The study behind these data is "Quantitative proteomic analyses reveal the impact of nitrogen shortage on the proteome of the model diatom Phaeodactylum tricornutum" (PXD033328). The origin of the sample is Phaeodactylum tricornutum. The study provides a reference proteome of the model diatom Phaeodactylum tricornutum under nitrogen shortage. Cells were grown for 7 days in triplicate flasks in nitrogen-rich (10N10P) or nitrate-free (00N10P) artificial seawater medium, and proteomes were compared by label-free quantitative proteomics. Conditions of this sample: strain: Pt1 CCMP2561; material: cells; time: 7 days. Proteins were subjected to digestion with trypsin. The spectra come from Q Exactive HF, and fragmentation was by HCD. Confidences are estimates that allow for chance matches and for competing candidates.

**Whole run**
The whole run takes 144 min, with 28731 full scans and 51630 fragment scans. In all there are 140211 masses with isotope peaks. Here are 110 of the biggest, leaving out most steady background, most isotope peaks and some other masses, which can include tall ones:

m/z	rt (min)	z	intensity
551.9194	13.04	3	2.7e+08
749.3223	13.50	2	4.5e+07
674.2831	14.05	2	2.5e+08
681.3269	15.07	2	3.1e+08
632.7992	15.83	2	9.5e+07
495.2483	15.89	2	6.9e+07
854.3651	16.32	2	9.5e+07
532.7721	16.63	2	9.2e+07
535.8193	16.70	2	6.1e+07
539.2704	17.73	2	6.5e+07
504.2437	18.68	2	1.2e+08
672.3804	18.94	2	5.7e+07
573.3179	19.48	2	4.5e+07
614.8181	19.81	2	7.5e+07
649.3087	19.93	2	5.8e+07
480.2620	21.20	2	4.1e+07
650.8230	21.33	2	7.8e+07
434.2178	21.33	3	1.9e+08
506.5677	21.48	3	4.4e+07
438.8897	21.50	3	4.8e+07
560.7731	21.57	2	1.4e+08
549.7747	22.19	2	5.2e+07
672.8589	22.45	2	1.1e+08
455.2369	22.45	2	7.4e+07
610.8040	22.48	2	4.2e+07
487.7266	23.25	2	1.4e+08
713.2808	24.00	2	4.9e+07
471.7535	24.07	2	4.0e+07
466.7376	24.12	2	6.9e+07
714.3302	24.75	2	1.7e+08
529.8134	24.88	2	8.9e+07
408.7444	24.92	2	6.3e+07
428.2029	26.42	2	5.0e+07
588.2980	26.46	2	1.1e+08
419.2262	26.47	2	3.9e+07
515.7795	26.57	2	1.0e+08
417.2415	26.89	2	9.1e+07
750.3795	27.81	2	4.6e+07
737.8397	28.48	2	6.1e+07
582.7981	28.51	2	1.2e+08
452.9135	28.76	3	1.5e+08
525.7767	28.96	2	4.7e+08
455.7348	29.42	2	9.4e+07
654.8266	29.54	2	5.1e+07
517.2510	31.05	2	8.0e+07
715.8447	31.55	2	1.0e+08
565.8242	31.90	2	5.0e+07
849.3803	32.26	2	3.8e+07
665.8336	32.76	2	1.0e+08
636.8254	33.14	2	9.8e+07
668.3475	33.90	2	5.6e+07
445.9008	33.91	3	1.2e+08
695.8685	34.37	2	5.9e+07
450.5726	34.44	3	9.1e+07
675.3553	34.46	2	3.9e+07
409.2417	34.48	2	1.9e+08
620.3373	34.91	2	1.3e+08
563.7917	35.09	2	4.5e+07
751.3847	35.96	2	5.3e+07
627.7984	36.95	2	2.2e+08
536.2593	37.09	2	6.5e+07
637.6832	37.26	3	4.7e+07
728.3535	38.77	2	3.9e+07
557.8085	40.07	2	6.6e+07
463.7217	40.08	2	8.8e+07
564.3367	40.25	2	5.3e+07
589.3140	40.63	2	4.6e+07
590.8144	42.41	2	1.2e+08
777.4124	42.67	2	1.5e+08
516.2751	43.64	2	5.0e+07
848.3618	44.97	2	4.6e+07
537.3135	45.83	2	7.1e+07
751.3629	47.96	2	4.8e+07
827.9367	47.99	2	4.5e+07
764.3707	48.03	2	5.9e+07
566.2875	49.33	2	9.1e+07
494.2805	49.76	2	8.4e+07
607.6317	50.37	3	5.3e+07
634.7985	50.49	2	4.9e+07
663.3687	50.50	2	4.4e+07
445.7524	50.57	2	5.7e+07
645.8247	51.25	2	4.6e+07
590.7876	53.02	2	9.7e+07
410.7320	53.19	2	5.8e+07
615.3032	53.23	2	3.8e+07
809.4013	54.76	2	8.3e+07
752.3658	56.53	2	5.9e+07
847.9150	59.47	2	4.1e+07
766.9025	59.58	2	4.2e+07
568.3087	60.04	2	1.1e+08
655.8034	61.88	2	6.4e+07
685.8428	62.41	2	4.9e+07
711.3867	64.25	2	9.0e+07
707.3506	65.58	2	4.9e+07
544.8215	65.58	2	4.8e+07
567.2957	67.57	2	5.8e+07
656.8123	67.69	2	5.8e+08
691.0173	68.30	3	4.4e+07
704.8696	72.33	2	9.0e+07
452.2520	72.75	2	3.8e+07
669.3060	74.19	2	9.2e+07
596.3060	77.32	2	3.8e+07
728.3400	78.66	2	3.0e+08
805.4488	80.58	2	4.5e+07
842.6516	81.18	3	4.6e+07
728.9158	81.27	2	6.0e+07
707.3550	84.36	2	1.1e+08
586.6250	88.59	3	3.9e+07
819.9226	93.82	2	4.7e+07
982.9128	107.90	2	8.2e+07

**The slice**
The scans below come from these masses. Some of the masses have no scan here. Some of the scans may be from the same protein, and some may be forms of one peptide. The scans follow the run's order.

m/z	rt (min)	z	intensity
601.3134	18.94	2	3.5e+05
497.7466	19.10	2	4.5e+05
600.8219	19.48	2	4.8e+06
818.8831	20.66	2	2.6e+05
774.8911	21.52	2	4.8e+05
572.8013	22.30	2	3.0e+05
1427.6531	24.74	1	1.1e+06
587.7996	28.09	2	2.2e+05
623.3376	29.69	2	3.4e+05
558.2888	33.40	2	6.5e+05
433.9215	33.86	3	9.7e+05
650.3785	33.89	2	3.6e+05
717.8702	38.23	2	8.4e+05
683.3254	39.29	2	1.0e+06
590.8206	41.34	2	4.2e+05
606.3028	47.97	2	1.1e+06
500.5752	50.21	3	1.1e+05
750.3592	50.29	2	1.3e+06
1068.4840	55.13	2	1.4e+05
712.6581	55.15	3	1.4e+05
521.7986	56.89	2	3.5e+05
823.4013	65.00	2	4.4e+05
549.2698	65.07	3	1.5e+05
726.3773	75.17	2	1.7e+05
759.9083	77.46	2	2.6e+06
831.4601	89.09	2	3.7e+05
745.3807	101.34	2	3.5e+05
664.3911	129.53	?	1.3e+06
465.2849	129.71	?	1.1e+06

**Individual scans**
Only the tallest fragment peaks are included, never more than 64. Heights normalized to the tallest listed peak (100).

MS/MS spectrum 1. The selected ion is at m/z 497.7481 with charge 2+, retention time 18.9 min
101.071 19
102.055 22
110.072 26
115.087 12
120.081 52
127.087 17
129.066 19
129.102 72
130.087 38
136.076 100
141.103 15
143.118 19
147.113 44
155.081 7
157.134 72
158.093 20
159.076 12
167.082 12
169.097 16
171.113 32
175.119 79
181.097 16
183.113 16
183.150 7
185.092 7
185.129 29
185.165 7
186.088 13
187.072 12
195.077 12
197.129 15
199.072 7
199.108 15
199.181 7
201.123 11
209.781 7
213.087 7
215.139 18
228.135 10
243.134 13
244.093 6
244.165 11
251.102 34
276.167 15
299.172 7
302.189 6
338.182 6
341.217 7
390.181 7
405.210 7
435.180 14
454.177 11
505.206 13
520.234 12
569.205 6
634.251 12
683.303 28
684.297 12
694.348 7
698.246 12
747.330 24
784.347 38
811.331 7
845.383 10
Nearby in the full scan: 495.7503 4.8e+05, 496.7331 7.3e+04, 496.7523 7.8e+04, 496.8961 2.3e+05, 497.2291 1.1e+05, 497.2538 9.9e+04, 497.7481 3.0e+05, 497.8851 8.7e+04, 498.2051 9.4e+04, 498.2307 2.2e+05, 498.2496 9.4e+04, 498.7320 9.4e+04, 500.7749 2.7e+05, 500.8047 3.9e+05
Labelled peaks:
ion	m/z
immonium Y	136.076
y1	175.119
y6	784.347
y5	683.303
immonium E	102.055
y1-NH3	158.093
y2	276.167
y4	520.234
a2	183.150
y3	405.210
Peptide: LPTYDETR, 99%

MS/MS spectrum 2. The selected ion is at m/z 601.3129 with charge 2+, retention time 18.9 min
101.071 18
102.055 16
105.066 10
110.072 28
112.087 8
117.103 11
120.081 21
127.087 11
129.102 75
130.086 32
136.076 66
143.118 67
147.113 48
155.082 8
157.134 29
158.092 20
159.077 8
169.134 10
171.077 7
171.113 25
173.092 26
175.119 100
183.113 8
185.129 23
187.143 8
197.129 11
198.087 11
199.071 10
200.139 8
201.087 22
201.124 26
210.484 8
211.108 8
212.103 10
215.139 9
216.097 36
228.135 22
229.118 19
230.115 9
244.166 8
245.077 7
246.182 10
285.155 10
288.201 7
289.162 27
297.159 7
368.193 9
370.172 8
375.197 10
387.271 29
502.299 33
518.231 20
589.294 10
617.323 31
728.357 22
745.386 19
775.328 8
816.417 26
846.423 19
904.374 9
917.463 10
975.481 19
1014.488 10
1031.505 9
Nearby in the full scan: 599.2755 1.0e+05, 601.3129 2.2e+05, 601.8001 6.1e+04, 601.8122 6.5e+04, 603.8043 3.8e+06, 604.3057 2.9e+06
Labelled peaks:
ion	m/z
y1	175.119
a2	143.118
y4	502.299
y5	617.323
y3	387.271
y7	816.417
b2	171.113
y6-NH3	728.357
y1-NH3	158.092
y6	745.386
immonium Q	101.071
b3	285.155
y9-NH3	1014.488
y8	917.463
b4-H2O	368.193
y9	1031.505
immonium R-NH3	112.087
y2	288.201
Peptide: AVNTAQN[Deamidated]DVLR, 99%

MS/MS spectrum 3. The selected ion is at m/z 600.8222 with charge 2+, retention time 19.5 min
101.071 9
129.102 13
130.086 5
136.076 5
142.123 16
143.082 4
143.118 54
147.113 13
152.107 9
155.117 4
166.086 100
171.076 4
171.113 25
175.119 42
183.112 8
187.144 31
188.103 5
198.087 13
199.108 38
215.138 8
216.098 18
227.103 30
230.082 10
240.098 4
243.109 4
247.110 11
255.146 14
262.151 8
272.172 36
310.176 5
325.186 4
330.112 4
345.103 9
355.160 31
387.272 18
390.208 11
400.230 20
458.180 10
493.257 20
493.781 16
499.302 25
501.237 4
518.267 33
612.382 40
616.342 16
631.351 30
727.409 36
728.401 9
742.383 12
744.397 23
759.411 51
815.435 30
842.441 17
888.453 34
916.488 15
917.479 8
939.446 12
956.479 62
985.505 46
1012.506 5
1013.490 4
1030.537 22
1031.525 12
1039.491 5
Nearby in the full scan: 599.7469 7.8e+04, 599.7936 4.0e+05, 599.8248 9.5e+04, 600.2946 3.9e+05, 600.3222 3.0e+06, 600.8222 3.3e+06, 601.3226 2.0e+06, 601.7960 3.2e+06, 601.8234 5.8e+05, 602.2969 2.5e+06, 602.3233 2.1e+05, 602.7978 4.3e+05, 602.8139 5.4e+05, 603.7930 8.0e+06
Relative to scan 2, this peptide measures about 0.98 Da lighter. Recurring here: that scan's b2, y1 and y3. Moved by the same mass: that scan's y5 to 616.342, y6 to 744.397, y7 to 815.435, y8 to 916.488, y9 to 1030.537.
Labelled peaks:
ion	m/z
a2	143.118
y1	175.119
y7	815.435
b2	171.113
y6	744.397
y9	1030.537
y3	387.272
y5	616.342
y8	916.488
immonium Q	101.071
Peptide: AVNTAQNDVLR, 98%
Probably co-isolated: VM[Oxidation]NDDLVQPR, 2+, precursor 601.80. Ions: b2 247.110, y2 272.172, y3 400.230, y4 499.302, y5 612.382, y6 727.409, y7 842.441, y8 956.479

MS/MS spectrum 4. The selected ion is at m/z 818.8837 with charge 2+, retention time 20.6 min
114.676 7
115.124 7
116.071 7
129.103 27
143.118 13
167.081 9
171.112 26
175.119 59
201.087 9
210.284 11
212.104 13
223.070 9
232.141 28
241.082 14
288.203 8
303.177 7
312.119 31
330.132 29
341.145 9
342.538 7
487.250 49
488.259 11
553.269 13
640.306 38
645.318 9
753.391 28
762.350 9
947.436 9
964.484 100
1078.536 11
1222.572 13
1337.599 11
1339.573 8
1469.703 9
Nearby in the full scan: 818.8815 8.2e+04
Labelled peaks:
ion	m/z
y8	964.484
y1	175.119
y5	640.306
y6	753.391
b2	171.112
a2	143.118
y11	1222.572
int NP	212.104
y4	553.269
y12	1337.599
y9	1078.536
int AE	201.087
y2	303.177
Peptide: VAEDGSNPNLSSYQR, 99%

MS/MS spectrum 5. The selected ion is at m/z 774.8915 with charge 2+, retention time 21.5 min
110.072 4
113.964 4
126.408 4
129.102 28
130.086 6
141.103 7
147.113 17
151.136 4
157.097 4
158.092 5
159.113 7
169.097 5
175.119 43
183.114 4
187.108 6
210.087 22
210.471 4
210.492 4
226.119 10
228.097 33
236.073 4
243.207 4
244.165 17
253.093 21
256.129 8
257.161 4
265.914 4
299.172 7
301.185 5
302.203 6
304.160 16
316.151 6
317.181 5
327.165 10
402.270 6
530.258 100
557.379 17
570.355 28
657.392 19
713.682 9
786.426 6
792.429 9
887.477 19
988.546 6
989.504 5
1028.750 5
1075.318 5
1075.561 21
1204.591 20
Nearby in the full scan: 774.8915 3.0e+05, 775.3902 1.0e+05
Labelled peaks:
ion	m/z
b3-H2O	228.097
y1-H2O	129.102
y6	570.355
y11	1075.561
y12	1204.591
y7	657.392
y9	887.477
y1	147.113
int PAG	226.119
b4-H2O	327.165
int SPA	256.129
y10	988.546
int SVE	316.151
y4	402.270
y8	786.426
y1-NH3	130.086
Peptide: ASSVESTTESPAGVVK, 99%

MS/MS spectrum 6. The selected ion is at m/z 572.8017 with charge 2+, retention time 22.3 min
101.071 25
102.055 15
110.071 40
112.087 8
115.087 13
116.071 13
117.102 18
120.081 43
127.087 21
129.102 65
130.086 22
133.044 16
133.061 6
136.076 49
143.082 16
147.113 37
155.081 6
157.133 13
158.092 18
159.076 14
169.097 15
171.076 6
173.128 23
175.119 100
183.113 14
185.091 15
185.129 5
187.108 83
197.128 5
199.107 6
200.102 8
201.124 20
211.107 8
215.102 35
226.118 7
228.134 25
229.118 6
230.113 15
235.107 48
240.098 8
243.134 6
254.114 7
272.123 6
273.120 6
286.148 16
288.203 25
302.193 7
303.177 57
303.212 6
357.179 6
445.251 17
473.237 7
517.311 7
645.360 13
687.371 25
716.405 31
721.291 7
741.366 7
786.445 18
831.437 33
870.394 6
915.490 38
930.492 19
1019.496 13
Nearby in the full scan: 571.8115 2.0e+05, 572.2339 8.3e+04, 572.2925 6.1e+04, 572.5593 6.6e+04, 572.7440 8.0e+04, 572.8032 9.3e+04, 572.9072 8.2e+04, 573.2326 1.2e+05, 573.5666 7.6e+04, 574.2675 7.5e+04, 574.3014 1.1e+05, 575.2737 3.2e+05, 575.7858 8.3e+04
Labelled peaks:
ion	m/z
y1	175.119
a2	187.108
y2	303.177
b2	215.102
y7	831.437
y6	716.405
immonium Q	101.071
y8	930.492
y1-NH3	158.092
y2-NH3	286.148
y5	645.360
immonium R-NH3	112.087
y4	517.311
Peptide: DVVDAQTIQR, 98%

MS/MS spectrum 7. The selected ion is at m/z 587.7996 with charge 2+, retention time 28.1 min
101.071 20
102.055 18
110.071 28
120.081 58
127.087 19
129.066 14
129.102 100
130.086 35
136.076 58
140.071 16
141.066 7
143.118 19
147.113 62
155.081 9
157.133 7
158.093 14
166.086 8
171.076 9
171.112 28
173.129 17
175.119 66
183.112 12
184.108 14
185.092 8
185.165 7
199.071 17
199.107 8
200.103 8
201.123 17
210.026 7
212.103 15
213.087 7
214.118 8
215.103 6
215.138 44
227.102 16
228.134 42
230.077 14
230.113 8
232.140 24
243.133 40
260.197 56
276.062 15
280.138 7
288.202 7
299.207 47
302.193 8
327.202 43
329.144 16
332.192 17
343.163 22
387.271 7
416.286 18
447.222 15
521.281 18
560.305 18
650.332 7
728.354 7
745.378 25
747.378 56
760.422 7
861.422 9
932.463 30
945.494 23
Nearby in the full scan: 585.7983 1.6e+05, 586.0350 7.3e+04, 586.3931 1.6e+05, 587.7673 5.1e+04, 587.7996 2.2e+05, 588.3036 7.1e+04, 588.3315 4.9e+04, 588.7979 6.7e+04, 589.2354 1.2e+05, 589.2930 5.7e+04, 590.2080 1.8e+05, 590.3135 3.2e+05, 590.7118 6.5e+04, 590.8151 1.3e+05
Labelled peaks:
ion	m/z
y1	175.119
immonium F	120.081
y7	747.378
a2	215.138
b2	243.133
y9	932.463
immonium E	102.055
y5	521.281
int EAGA	329.144
y1-NH3	158.093
y8	861.422
int AGA	200.103
y6	650.332
Peptide: IEANPEAGAFR, 85%

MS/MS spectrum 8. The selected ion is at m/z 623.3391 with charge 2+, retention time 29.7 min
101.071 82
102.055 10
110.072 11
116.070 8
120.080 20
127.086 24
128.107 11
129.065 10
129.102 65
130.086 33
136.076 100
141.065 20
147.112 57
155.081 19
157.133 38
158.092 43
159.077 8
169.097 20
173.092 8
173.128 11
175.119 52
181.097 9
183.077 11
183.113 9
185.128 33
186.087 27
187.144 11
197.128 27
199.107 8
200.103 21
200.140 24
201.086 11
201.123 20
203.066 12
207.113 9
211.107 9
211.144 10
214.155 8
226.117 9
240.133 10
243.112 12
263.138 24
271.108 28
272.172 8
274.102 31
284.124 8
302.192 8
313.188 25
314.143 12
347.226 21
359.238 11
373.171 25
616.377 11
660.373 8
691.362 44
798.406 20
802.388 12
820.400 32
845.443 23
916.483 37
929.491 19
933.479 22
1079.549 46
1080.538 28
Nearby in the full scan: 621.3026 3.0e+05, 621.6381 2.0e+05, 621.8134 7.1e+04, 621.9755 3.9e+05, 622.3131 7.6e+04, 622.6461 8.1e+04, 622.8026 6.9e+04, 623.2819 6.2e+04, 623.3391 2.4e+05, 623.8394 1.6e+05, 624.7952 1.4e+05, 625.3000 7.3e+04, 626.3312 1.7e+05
Labelled peaks:
ion	m/z
immonium Q	101.071
y1-H2O	129.102
y1	147.112
y7	691.362
a2	157.133
y1-NH3	130.086
b2	185.128
y8	820.400
int EGS	274.102
b3	313.188
y9	933.479
y3	347.226
y8-H2O	802.388
immonium E	102.055
Peptide: LAQLEGSAESIK, 99%

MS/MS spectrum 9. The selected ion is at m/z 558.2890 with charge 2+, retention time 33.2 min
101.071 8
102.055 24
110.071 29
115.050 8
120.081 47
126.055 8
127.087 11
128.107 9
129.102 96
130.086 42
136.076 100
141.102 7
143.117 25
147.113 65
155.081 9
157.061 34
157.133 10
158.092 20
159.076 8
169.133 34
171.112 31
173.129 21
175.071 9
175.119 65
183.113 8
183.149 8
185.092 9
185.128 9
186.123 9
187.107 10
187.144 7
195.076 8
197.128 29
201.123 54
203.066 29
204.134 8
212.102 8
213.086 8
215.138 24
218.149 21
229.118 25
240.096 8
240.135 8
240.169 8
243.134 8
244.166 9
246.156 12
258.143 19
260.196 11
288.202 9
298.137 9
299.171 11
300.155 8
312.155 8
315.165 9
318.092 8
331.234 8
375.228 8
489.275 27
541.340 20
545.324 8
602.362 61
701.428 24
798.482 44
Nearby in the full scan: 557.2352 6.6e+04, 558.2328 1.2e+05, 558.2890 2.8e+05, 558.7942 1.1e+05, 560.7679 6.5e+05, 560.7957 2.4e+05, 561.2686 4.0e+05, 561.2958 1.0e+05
Labelled peaks:
ion	m/z
y1	175.119
y5	602.362
y7	798.482
b2	203.066
y4	489.275
y6	701.428
y1-NH3	158.092
int INS	315.165
a2	175.071
y2	288.202
b3	318.092
int DPV	312.155
Peptide: SDDPVINSIR, 99%

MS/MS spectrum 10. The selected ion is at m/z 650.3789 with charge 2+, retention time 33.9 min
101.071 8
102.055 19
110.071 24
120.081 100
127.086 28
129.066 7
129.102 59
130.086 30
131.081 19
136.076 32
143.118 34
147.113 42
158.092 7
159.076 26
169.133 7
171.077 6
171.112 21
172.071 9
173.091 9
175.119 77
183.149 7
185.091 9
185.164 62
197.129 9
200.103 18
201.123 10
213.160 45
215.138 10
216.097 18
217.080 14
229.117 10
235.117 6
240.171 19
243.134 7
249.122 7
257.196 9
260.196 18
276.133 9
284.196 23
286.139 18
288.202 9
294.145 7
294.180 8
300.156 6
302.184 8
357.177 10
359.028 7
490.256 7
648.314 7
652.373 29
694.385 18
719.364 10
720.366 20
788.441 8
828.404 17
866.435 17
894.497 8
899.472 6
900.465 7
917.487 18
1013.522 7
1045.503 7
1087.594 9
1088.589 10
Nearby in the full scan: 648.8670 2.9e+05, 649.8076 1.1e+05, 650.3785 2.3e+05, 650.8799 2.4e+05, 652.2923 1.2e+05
Labelled peaks:
ion	m/z
a2	185.164
y1-H2O	129.102
b2	213.160
y1	147.113
y1-NH3	130.086
b3	284.196
immonium E	102.055
int VEG	286.139
y8	917.487
y2	260.196
y10 isotope	1088.589
int AVEG	357.177
y10	1087.594
y7	788.441
b9-NH3	894.497
y8-NH3	900.465
y8-H2O	899.472
int AVE	300.156
Peptide: IVAVEGDKVEIK, 85%

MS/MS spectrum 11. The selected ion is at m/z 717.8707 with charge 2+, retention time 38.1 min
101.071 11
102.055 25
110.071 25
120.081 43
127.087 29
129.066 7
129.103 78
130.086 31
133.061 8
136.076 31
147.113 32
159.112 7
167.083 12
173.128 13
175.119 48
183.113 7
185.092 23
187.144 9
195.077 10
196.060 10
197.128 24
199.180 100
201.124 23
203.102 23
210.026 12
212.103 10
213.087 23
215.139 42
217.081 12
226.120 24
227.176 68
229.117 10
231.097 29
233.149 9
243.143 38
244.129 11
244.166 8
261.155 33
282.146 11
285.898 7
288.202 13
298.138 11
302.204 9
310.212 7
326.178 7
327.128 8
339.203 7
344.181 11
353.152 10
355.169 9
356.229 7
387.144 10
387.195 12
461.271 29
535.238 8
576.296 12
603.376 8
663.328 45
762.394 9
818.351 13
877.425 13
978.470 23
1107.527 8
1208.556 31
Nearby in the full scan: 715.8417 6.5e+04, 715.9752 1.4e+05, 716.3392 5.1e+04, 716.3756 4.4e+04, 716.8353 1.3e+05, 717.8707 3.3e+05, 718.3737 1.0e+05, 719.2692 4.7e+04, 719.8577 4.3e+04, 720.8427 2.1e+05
Labelled peaks:
ion	m/z
a2	199.180
y1-H2O	129.103
b2	227.176
y6	663.328
y2-H2O	243.143
y2	261.155
y1	147.113
y1-NH3	130.086
y11	1208.556
y4	461.271
immonium E	102.055
y9	978.470
y8	877.425
y5	576.296
y2-NH3	244.129
int LTE	344.181
y7	762.394
b3-H2O	310.212
y3-H2O	356.229
Peptide: ILTETDVSDSINK, 99%

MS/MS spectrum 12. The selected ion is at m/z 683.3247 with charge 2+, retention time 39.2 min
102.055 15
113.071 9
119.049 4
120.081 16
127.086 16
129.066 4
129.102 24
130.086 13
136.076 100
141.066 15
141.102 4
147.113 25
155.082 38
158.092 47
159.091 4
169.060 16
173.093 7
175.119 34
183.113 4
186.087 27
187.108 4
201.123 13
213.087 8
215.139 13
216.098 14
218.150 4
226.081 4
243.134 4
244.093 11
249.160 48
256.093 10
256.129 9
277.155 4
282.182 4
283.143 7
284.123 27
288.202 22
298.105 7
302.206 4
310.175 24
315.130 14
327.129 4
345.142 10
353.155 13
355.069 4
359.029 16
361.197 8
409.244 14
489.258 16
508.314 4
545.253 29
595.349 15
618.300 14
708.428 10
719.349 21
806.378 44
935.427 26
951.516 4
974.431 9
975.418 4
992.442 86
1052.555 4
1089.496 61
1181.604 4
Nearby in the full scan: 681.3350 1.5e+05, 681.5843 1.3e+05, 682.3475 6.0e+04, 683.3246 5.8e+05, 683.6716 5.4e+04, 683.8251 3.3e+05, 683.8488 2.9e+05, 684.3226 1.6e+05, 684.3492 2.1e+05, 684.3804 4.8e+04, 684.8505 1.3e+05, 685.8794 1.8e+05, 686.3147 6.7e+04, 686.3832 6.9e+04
Labelled peaks:
ion	m/z
immonium Y	136.076
y8	992.442
y9	1089.496
a2	249.160
y1-NH3	158.092
y6	806.378
int PG	155.082
y1	175.119
y9(2+)	545.253
int PGE	284.123
y7	935.427
y5	719.349
int PG-CO	127.086
y3	489.258
immonium E	102.055
y4	618.300
y8-H2O	974.431
y2	361.197
b2	277.155
y8-NH3	975.418
immonium W	159.091
Peptide: YLPGESTEQWR, 99%
Probably co-isolated: NAETNEISVVYK, 2+, precursor 683.85. Ions: y1 147.113, b2 186.087, y2 310.175, b3 315.130, y3 409.244, y4 508.314, y5 595.349, y6 708.428, y8 951.516, y10 1181.604

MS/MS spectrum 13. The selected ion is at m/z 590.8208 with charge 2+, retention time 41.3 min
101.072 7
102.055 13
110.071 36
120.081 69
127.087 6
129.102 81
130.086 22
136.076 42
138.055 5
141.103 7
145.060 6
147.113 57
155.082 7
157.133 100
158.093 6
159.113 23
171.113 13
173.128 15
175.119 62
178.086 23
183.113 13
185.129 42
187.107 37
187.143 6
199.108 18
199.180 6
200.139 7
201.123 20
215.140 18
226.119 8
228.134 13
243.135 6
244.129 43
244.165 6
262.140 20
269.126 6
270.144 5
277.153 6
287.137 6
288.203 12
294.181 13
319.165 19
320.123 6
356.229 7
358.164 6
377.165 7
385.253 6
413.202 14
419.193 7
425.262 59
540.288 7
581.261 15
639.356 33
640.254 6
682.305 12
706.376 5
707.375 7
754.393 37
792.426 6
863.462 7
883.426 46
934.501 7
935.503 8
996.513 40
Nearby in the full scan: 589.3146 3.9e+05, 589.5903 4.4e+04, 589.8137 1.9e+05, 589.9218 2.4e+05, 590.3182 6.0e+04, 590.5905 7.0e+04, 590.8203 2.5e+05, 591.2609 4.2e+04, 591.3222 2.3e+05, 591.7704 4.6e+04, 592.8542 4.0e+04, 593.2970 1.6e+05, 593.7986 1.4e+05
Labelled peaks:
ion	m/z
a2	157.133
y1	175.119
y3	425.262
y7	883.426
b2	185.129
y8	996.513
y6	754.393
immonium H	110.071
y5	639.356
immonium E	102.055
y2	288.203
y4	540.288
y1-NH3	158.093
Peptide: AIIEDVDHLR, 99%
Probably co-isolated: SGVAAGDFVQVK, 2+, precursor 589.31. Ions: b2 145.060, y1 147.113, b3 244.129, y7 792.426, y8 863.462, y9 934.501

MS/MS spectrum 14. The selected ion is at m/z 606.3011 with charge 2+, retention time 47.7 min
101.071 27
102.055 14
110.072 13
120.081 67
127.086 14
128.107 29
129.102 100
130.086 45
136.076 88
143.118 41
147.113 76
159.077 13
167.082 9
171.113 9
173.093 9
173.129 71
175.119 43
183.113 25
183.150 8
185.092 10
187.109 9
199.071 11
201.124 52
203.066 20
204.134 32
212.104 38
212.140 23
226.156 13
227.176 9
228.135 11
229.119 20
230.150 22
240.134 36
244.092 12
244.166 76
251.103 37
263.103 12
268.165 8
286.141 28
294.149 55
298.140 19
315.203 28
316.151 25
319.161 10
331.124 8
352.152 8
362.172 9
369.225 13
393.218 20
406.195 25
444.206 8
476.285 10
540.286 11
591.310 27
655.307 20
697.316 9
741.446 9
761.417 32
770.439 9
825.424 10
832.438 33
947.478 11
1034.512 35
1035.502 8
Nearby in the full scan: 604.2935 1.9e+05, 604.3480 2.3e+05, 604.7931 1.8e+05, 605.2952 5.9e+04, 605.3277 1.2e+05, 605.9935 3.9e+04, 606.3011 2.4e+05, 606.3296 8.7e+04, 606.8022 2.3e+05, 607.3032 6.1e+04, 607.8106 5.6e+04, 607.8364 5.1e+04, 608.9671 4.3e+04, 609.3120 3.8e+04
Labelled peaks:
ion	m/z
y1-H2O	129.102
y1	147.113
a2	173.129
immonium F	120.081
y2	294.149
b2	201.124
y1-NH3	130.086
y10-CH4SO	1034.512
y7-CH4SO	761.417
int GID	286.141
b3	316.151
b2-H2O	183.113
y2-CH4SO	230.150
y3	393.218
y5	655.307
b3-H2O	298.140
int DAG	244.092
y4	540.286
y9-CH4SO	947.478
y4-CH4SO	476.285
y7	825.424
int DFV	362.172
int SDAG	331.124
b5	444.206
Peptide: ISDAGIDFVM[Oxidation]K, 99%

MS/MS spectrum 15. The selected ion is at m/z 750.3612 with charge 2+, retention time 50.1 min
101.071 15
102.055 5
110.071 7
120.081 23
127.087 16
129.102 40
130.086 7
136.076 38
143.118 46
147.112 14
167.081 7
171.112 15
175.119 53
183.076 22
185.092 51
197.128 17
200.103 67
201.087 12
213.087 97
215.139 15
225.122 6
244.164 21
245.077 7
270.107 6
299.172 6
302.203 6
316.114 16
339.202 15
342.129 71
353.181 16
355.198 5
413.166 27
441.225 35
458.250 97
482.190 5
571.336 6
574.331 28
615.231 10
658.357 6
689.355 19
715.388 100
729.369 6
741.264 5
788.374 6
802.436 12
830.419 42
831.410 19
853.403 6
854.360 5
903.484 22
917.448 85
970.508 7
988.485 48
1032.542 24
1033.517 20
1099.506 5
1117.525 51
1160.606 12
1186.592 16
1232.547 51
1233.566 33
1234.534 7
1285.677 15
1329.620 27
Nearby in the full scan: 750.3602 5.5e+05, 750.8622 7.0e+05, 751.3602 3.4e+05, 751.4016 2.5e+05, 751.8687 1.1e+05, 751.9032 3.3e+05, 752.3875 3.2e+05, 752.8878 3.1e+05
Labelled peaks:
ion	m/z
y6	715.388
y3	458.250
int PD	213.087
y8	917.448
int PDE	342.129
y1	175.119
int PD-CO	185.092
y10	1117.525
y11	1232.547
y9	988.485
a2	143.118
y7	830.419
y3-NH3	441.225
int PDEA	413.166
int EA-H2O	183.076
int VP	197.128
int DEA	316.114
b2	171.112
int EA	201.087
int DE	245.077
y4	571.336
immonium E	102.055
y10-H2O	1099.506
int GSIP	355.198
Peptide: AVPDEASDGSIPWR, 99%

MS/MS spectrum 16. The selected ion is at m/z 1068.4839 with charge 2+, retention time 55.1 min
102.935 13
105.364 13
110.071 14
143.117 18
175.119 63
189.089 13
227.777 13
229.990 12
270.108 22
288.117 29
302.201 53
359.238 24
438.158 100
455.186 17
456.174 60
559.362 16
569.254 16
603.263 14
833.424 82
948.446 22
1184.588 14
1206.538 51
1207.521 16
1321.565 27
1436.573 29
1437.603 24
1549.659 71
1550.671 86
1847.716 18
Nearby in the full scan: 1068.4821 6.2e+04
Labelled peaks:
ion	m/z
y14 isotope	1550.671
y8	833.424
y14	1549.659
y1	175.119
b5-NH3	456.174
y11	1206.538
int GTE	288.117
y13	1436.573
y12	1321.565
y3	359.238
b3-NH3	270.108
y9	948.446
b18	1847.716
b5-H2O	455.186
b6-NH3	569.254
y5	559.362
Peptide: QGTEGILDDEEDGGC[Carbamidomethyl]TVAIR via the M+1 peak, 90%

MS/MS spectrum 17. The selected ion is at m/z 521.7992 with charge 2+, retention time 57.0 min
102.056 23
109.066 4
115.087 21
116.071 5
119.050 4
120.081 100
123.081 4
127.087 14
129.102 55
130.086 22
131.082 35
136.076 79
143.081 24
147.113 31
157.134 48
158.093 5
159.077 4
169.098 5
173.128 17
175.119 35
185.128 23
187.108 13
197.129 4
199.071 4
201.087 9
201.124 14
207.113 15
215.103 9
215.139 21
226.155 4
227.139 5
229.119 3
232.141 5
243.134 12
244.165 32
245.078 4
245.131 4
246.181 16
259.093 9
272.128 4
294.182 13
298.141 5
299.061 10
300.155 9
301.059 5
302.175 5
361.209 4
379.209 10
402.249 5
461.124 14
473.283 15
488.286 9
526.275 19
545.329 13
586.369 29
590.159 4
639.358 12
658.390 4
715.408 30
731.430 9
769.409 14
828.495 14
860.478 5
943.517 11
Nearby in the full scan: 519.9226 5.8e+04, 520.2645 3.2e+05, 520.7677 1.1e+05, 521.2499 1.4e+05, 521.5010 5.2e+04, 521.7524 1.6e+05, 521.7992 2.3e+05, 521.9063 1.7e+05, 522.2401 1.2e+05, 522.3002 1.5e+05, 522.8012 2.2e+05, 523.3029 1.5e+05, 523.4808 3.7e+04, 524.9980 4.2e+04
Labelled peaks:
ion	m/z
y1	175.119
y6	715.408
y5	586.369
immonium E	102.056
y4	473.283
y7	828.495
a2	187.108
y8	943.517
b2	215.103
y1-NH3	158.093
y3	402.249
Peptide: VDIELANIR, 99%

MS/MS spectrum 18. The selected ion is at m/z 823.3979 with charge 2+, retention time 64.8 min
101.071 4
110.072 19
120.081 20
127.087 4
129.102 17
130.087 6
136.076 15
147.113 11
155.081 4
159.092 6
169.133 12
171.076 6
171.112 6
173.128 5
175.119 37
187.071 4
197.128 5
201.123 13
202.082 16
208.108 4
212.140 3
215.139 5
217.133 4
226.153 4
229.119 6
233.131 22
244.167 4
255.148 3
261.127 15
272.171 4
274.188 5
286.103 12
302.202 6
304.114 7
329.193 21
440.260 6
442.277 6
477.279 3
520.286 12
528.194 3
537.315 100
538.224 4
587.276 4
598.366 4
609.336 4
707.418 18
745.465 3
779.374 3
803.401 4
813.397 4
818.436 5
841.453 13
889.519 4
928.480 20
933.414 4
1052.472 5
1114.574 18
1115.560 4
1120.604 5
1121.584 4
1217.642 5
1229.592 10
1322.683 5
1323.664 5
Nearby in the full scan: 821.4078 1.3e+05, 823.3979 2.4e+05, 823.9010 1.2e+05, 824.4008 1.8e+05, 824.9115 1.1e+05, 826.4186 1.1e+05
Labelled peaks:
ion	m/z
y1	175.119
y3	329.193
y10	928.480
y11	1114.574
int SGG	202.082
y9	841.453
b3-H2O	286.103
y12	1229.592
b3	304.114
y4	442.277
b2-H2O	171.076
immonium W	159.092
y6	598.366
Peptide: STDLDWSGGEGVLPGR, 98%

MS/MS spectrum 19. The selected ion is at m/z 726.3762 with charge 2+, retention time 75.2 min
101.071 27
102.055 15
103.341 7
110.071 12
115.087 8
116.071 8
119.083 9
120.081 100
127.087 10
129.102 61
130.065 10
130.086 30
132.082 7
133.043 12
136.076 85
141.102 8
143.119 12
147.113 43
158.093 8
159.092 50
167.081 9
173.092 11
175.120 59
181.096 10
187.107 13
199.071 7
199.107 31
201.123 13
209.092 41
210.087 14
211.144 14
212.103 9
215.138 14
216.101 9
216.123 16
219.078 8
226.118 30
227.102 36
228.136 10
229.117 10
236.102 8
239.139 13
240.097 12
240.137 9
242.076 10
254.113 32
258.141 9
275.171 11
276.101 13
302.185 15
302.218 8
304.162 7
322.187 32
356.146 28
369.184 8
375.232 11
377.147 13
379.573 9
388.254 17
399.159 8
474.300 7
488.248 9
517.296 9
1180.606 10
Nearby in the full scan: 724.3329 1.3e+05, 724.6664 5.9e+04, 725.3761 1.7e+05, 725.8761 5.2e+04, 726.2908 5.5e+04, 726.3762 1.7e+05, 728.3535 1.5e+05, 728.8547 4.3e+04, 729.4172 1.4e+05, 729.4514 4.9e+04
Labelled peaks: -
Peptide: not identified

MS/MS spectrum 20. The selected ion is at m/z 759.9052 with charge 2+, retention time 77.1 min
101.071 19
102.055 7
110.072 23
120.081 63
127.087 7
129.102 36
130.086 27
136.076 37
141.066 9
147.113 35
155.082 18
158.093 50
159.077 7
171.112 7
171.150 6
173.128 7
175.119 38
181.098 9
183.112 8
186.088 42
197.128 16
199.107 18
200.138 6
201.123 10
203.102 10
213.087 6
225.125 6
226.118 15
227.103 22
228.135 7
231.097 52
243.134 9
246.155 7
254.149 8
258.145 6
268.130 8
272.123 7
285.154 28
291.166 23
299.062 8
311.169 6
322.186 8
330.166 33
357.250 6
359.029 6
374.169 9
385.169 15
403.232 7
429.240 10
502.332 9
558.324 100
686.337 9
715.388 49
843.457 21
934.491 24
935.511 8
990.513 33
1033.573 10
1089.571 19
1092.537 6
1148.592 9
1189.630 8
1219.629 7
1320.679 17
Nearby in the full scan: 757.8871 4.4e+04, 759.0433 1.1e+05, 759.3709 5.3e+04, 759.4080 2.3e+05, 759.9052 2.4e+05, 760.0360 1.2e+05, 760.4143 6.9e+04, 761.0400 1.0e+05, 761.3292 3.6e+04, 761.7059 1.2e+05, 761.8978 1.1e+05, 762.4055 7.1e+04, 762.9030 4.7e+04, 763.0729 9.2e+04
Labelled peaks:
ion	m/z
immonium F	120.081
b2	231.097
y1-NH3	158.093
y6	715.388
y1	175.119
b3	330.166
y8	990.513
y7	843.457
y9	1089.571
immonium Q	101.071
b4	429.240
a2	203.102
y2	322.186
immonium E	102.055
b2-H2O	213.087
Peptide: TEVVVFQPPQAFR via the M+1 peak, 90%

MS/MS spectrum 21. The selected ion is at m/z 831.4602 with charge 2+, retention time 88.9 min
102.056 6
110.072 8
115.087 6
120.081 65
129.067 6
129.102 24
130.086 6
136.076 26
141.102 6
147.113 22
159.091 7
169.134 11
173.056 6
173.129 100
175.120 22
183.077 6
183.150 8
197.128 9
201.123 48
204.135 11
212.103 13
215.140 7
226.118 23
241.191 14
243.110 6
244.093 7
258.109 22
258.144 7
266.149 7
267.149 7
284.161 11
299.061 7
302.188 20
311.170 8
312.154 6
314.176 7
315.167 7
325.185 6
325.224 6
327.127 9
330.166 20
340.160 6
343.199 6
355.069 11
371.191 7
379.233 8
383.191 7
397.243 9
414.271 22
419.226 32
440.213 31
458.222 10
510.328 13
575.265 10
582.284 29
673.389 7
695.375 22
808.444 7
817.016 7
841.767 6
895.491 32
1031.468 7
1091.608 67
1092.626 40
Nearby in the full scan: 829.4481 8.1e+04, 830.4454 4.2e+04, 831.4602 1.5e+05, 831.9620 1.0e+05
Labelled peaks:
ion	m/z
a2	173.129
y10	1091.608
b2	201.123
y8	895.491
y4	419.226
b5-H2O	440.213
y5	582.284
immonium Y	136.076
y1-H2O	129.102
y1	147.113
int EAG	258.109
y6	695.375
b3	330.166
int PVSIL	510.328
int PV-CO	169.134
int PVS	284.161
y2	204.135
b5	458.222
int PV	197.128
int LPVS	397.243
int IEAG	371.191
int PVSILY	673.389
int PVS-H2O	266.149
y3-NH3	315.167
b4-H2O	383.191
y7	808.444
b3-H2O	312.154
y1-NH3	130.086
immonium E	102.056
int AG	129.067
Peptide: SIEAGLPVSILYSQGK, 99%

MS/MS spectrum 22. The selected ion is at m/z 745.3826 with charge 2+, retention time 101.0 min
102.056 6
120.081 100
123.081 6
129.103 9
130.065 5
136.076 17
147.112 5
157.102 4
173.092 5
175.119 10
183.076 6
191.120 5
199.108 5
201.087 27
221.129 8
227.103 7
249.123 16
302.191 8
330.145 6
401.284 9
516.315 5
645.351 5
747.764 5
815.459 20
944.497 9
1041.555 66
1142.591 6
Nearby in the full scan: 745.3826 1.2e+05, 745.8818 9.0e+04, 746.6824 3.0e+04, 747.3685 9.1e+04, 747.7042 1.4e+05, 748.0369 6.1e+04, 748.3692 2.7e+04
Labelled peaks:
ion	m/z
immonium F	120.081
y9	1041.555
b2	201.087
y7	815.459
int FT	249.123
y1	175.119
y3	401.284
y8	944.497
int FT-CO	221.129
int PE	227.103
b2-H2O	183.076
a1	102.056
y10	1142.591
b3-H2O	330.145
int TP	199.108
a2	173.092
y5	645.351
y4	516.315
Peptide: EAFTPEAVEDLLR, 99%

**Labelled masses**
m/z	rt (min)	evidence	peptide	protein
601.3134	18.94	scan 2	AVNTAQN[Deamidated]DVLR	Uncharacterized protein (A0A8J9SZT2)
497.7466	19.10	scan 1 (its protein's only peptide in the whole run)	LPTYDETR	isoleucine--tRNA ligase (A0A8J9X4S7) (rests on one peptide)
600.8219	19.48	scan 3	AVNTAQNDVLR	Uncharacterized protein (A0A8J9SZT2)
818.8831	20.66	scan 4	VAEDGSNPNLSSYQR	AP1alpha
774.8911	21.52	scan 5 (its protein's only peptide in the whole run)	ASSVESTTESPAGVVK	Uncharacterized protein (B7G1S5) (rests on one peptide)
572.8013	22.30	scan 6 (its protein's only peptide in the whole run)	DVVDAQTIQR	SEC63 domain-containing protein (A0A8J9TJ48) (rests on one peptide)
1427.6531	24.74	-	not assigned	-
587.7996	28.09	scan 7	IEANPEAGAFR	AP1alpha
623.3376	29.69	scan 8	LAQLEGSAESIK	AP1alpha
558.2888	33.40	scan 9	SDDPVINSIR	AP1alpha
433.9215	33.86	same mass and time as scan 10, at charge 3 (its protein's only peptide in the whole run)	IVAVEGDKVEIK	Mitochondrial inner membrane protease subunit (A0A8J9WZC5) (rests on one peptide)
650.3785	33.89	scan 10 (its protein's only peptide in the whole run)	IVAVEGDKVEIK	Mitochondrial inner membrane protease subunit (A0A8J9WZC5) (rests on one peptide)
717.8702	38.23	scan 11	ILTETDVSDSINK	AP1alpha
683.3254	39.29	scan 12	YLPGESTEQWR	Uncharacterized protein (A0A8J9SZT2)
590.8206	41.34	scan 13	AIIEDVDHLR	AP1alpha
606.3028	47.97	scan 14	ISDAGIDFVM[Oxidation]K	Uncharacterized protein (A0A8J9SZT2)
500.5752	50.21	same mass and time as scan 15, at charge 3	AVPDEASDGSIPWR	Uncharacterized protein (A0A8J9SZT2)
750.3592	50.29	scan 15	AVPDEASDGSIPWR	Uncharacterized protein (A0A8J9SZT2)
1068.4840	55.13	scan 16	QGTEGILDDEEDGGC[Carbamidomethyl]TVAIR via the M+1 peak	AP1alpha
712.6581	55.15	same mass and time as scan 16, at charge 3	QGTEGILDDEEDGGC[Carbamidomethyl]TVAIR via the M+1 peak	AP1alpha
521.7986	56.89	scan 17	VDIELANIR	AP1alpha
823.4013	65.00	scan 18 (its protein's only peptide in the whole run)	STDLDWSGGEGVLPGR	7-dehydrocholesterol reductase (B7GB43) (rests on one peptide)
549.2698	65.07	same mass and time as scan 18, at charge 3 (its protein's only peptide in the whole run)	STDLDWSGGEGVLPGR	7-dehydrocholesterol reductase (B7GB43) (rests on one peptide)
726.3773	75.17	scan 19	not assigned	-
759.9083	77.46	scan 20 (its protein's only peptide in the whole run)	TEVVVFQPPQAFR via the M+1 peak	Mitochondrial inner membrane protease subunit (A0A8J9WZC5) (rests on one peptide)
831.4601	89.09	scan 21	SIEAGLPVSILYSQGK	Uncharacterized protein (A0A8J9SZT2)
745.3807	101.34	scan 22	EAFTPEAVEDLLR	AP1alpha
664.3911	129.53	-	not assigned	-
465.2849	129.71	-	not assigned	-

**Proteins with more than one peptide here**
- Scans 2, 3, 12, 14, 15 and 21: 5 peptides of Uncharacterized protein (PTTT1_LOCUS7820, A0A8J9SZT2). These scans cover residues 12-22, 30-56, 87-97 and 169-182 of its 190 residues.
- Scans 4, 7, 8, 9, 11, 13, 16, 17 and 22: 9 peptides of AP-2 complex subunit alpha (AP1alpha, B7FY75). These scans cover residues 56-64, 74-88, 137-146, 345-357, 413-424, 644-656, 810-819, 823-842 and 983-993 of its 1019 residues.
- Scans 10 and 20: 2 peptides of Mitochondrial inner membrane protease subunit (PTTT1_LOCUS5782, A0A8J9WZC5). These scans cover residues 56-68 and 89-100 of its 178 residues.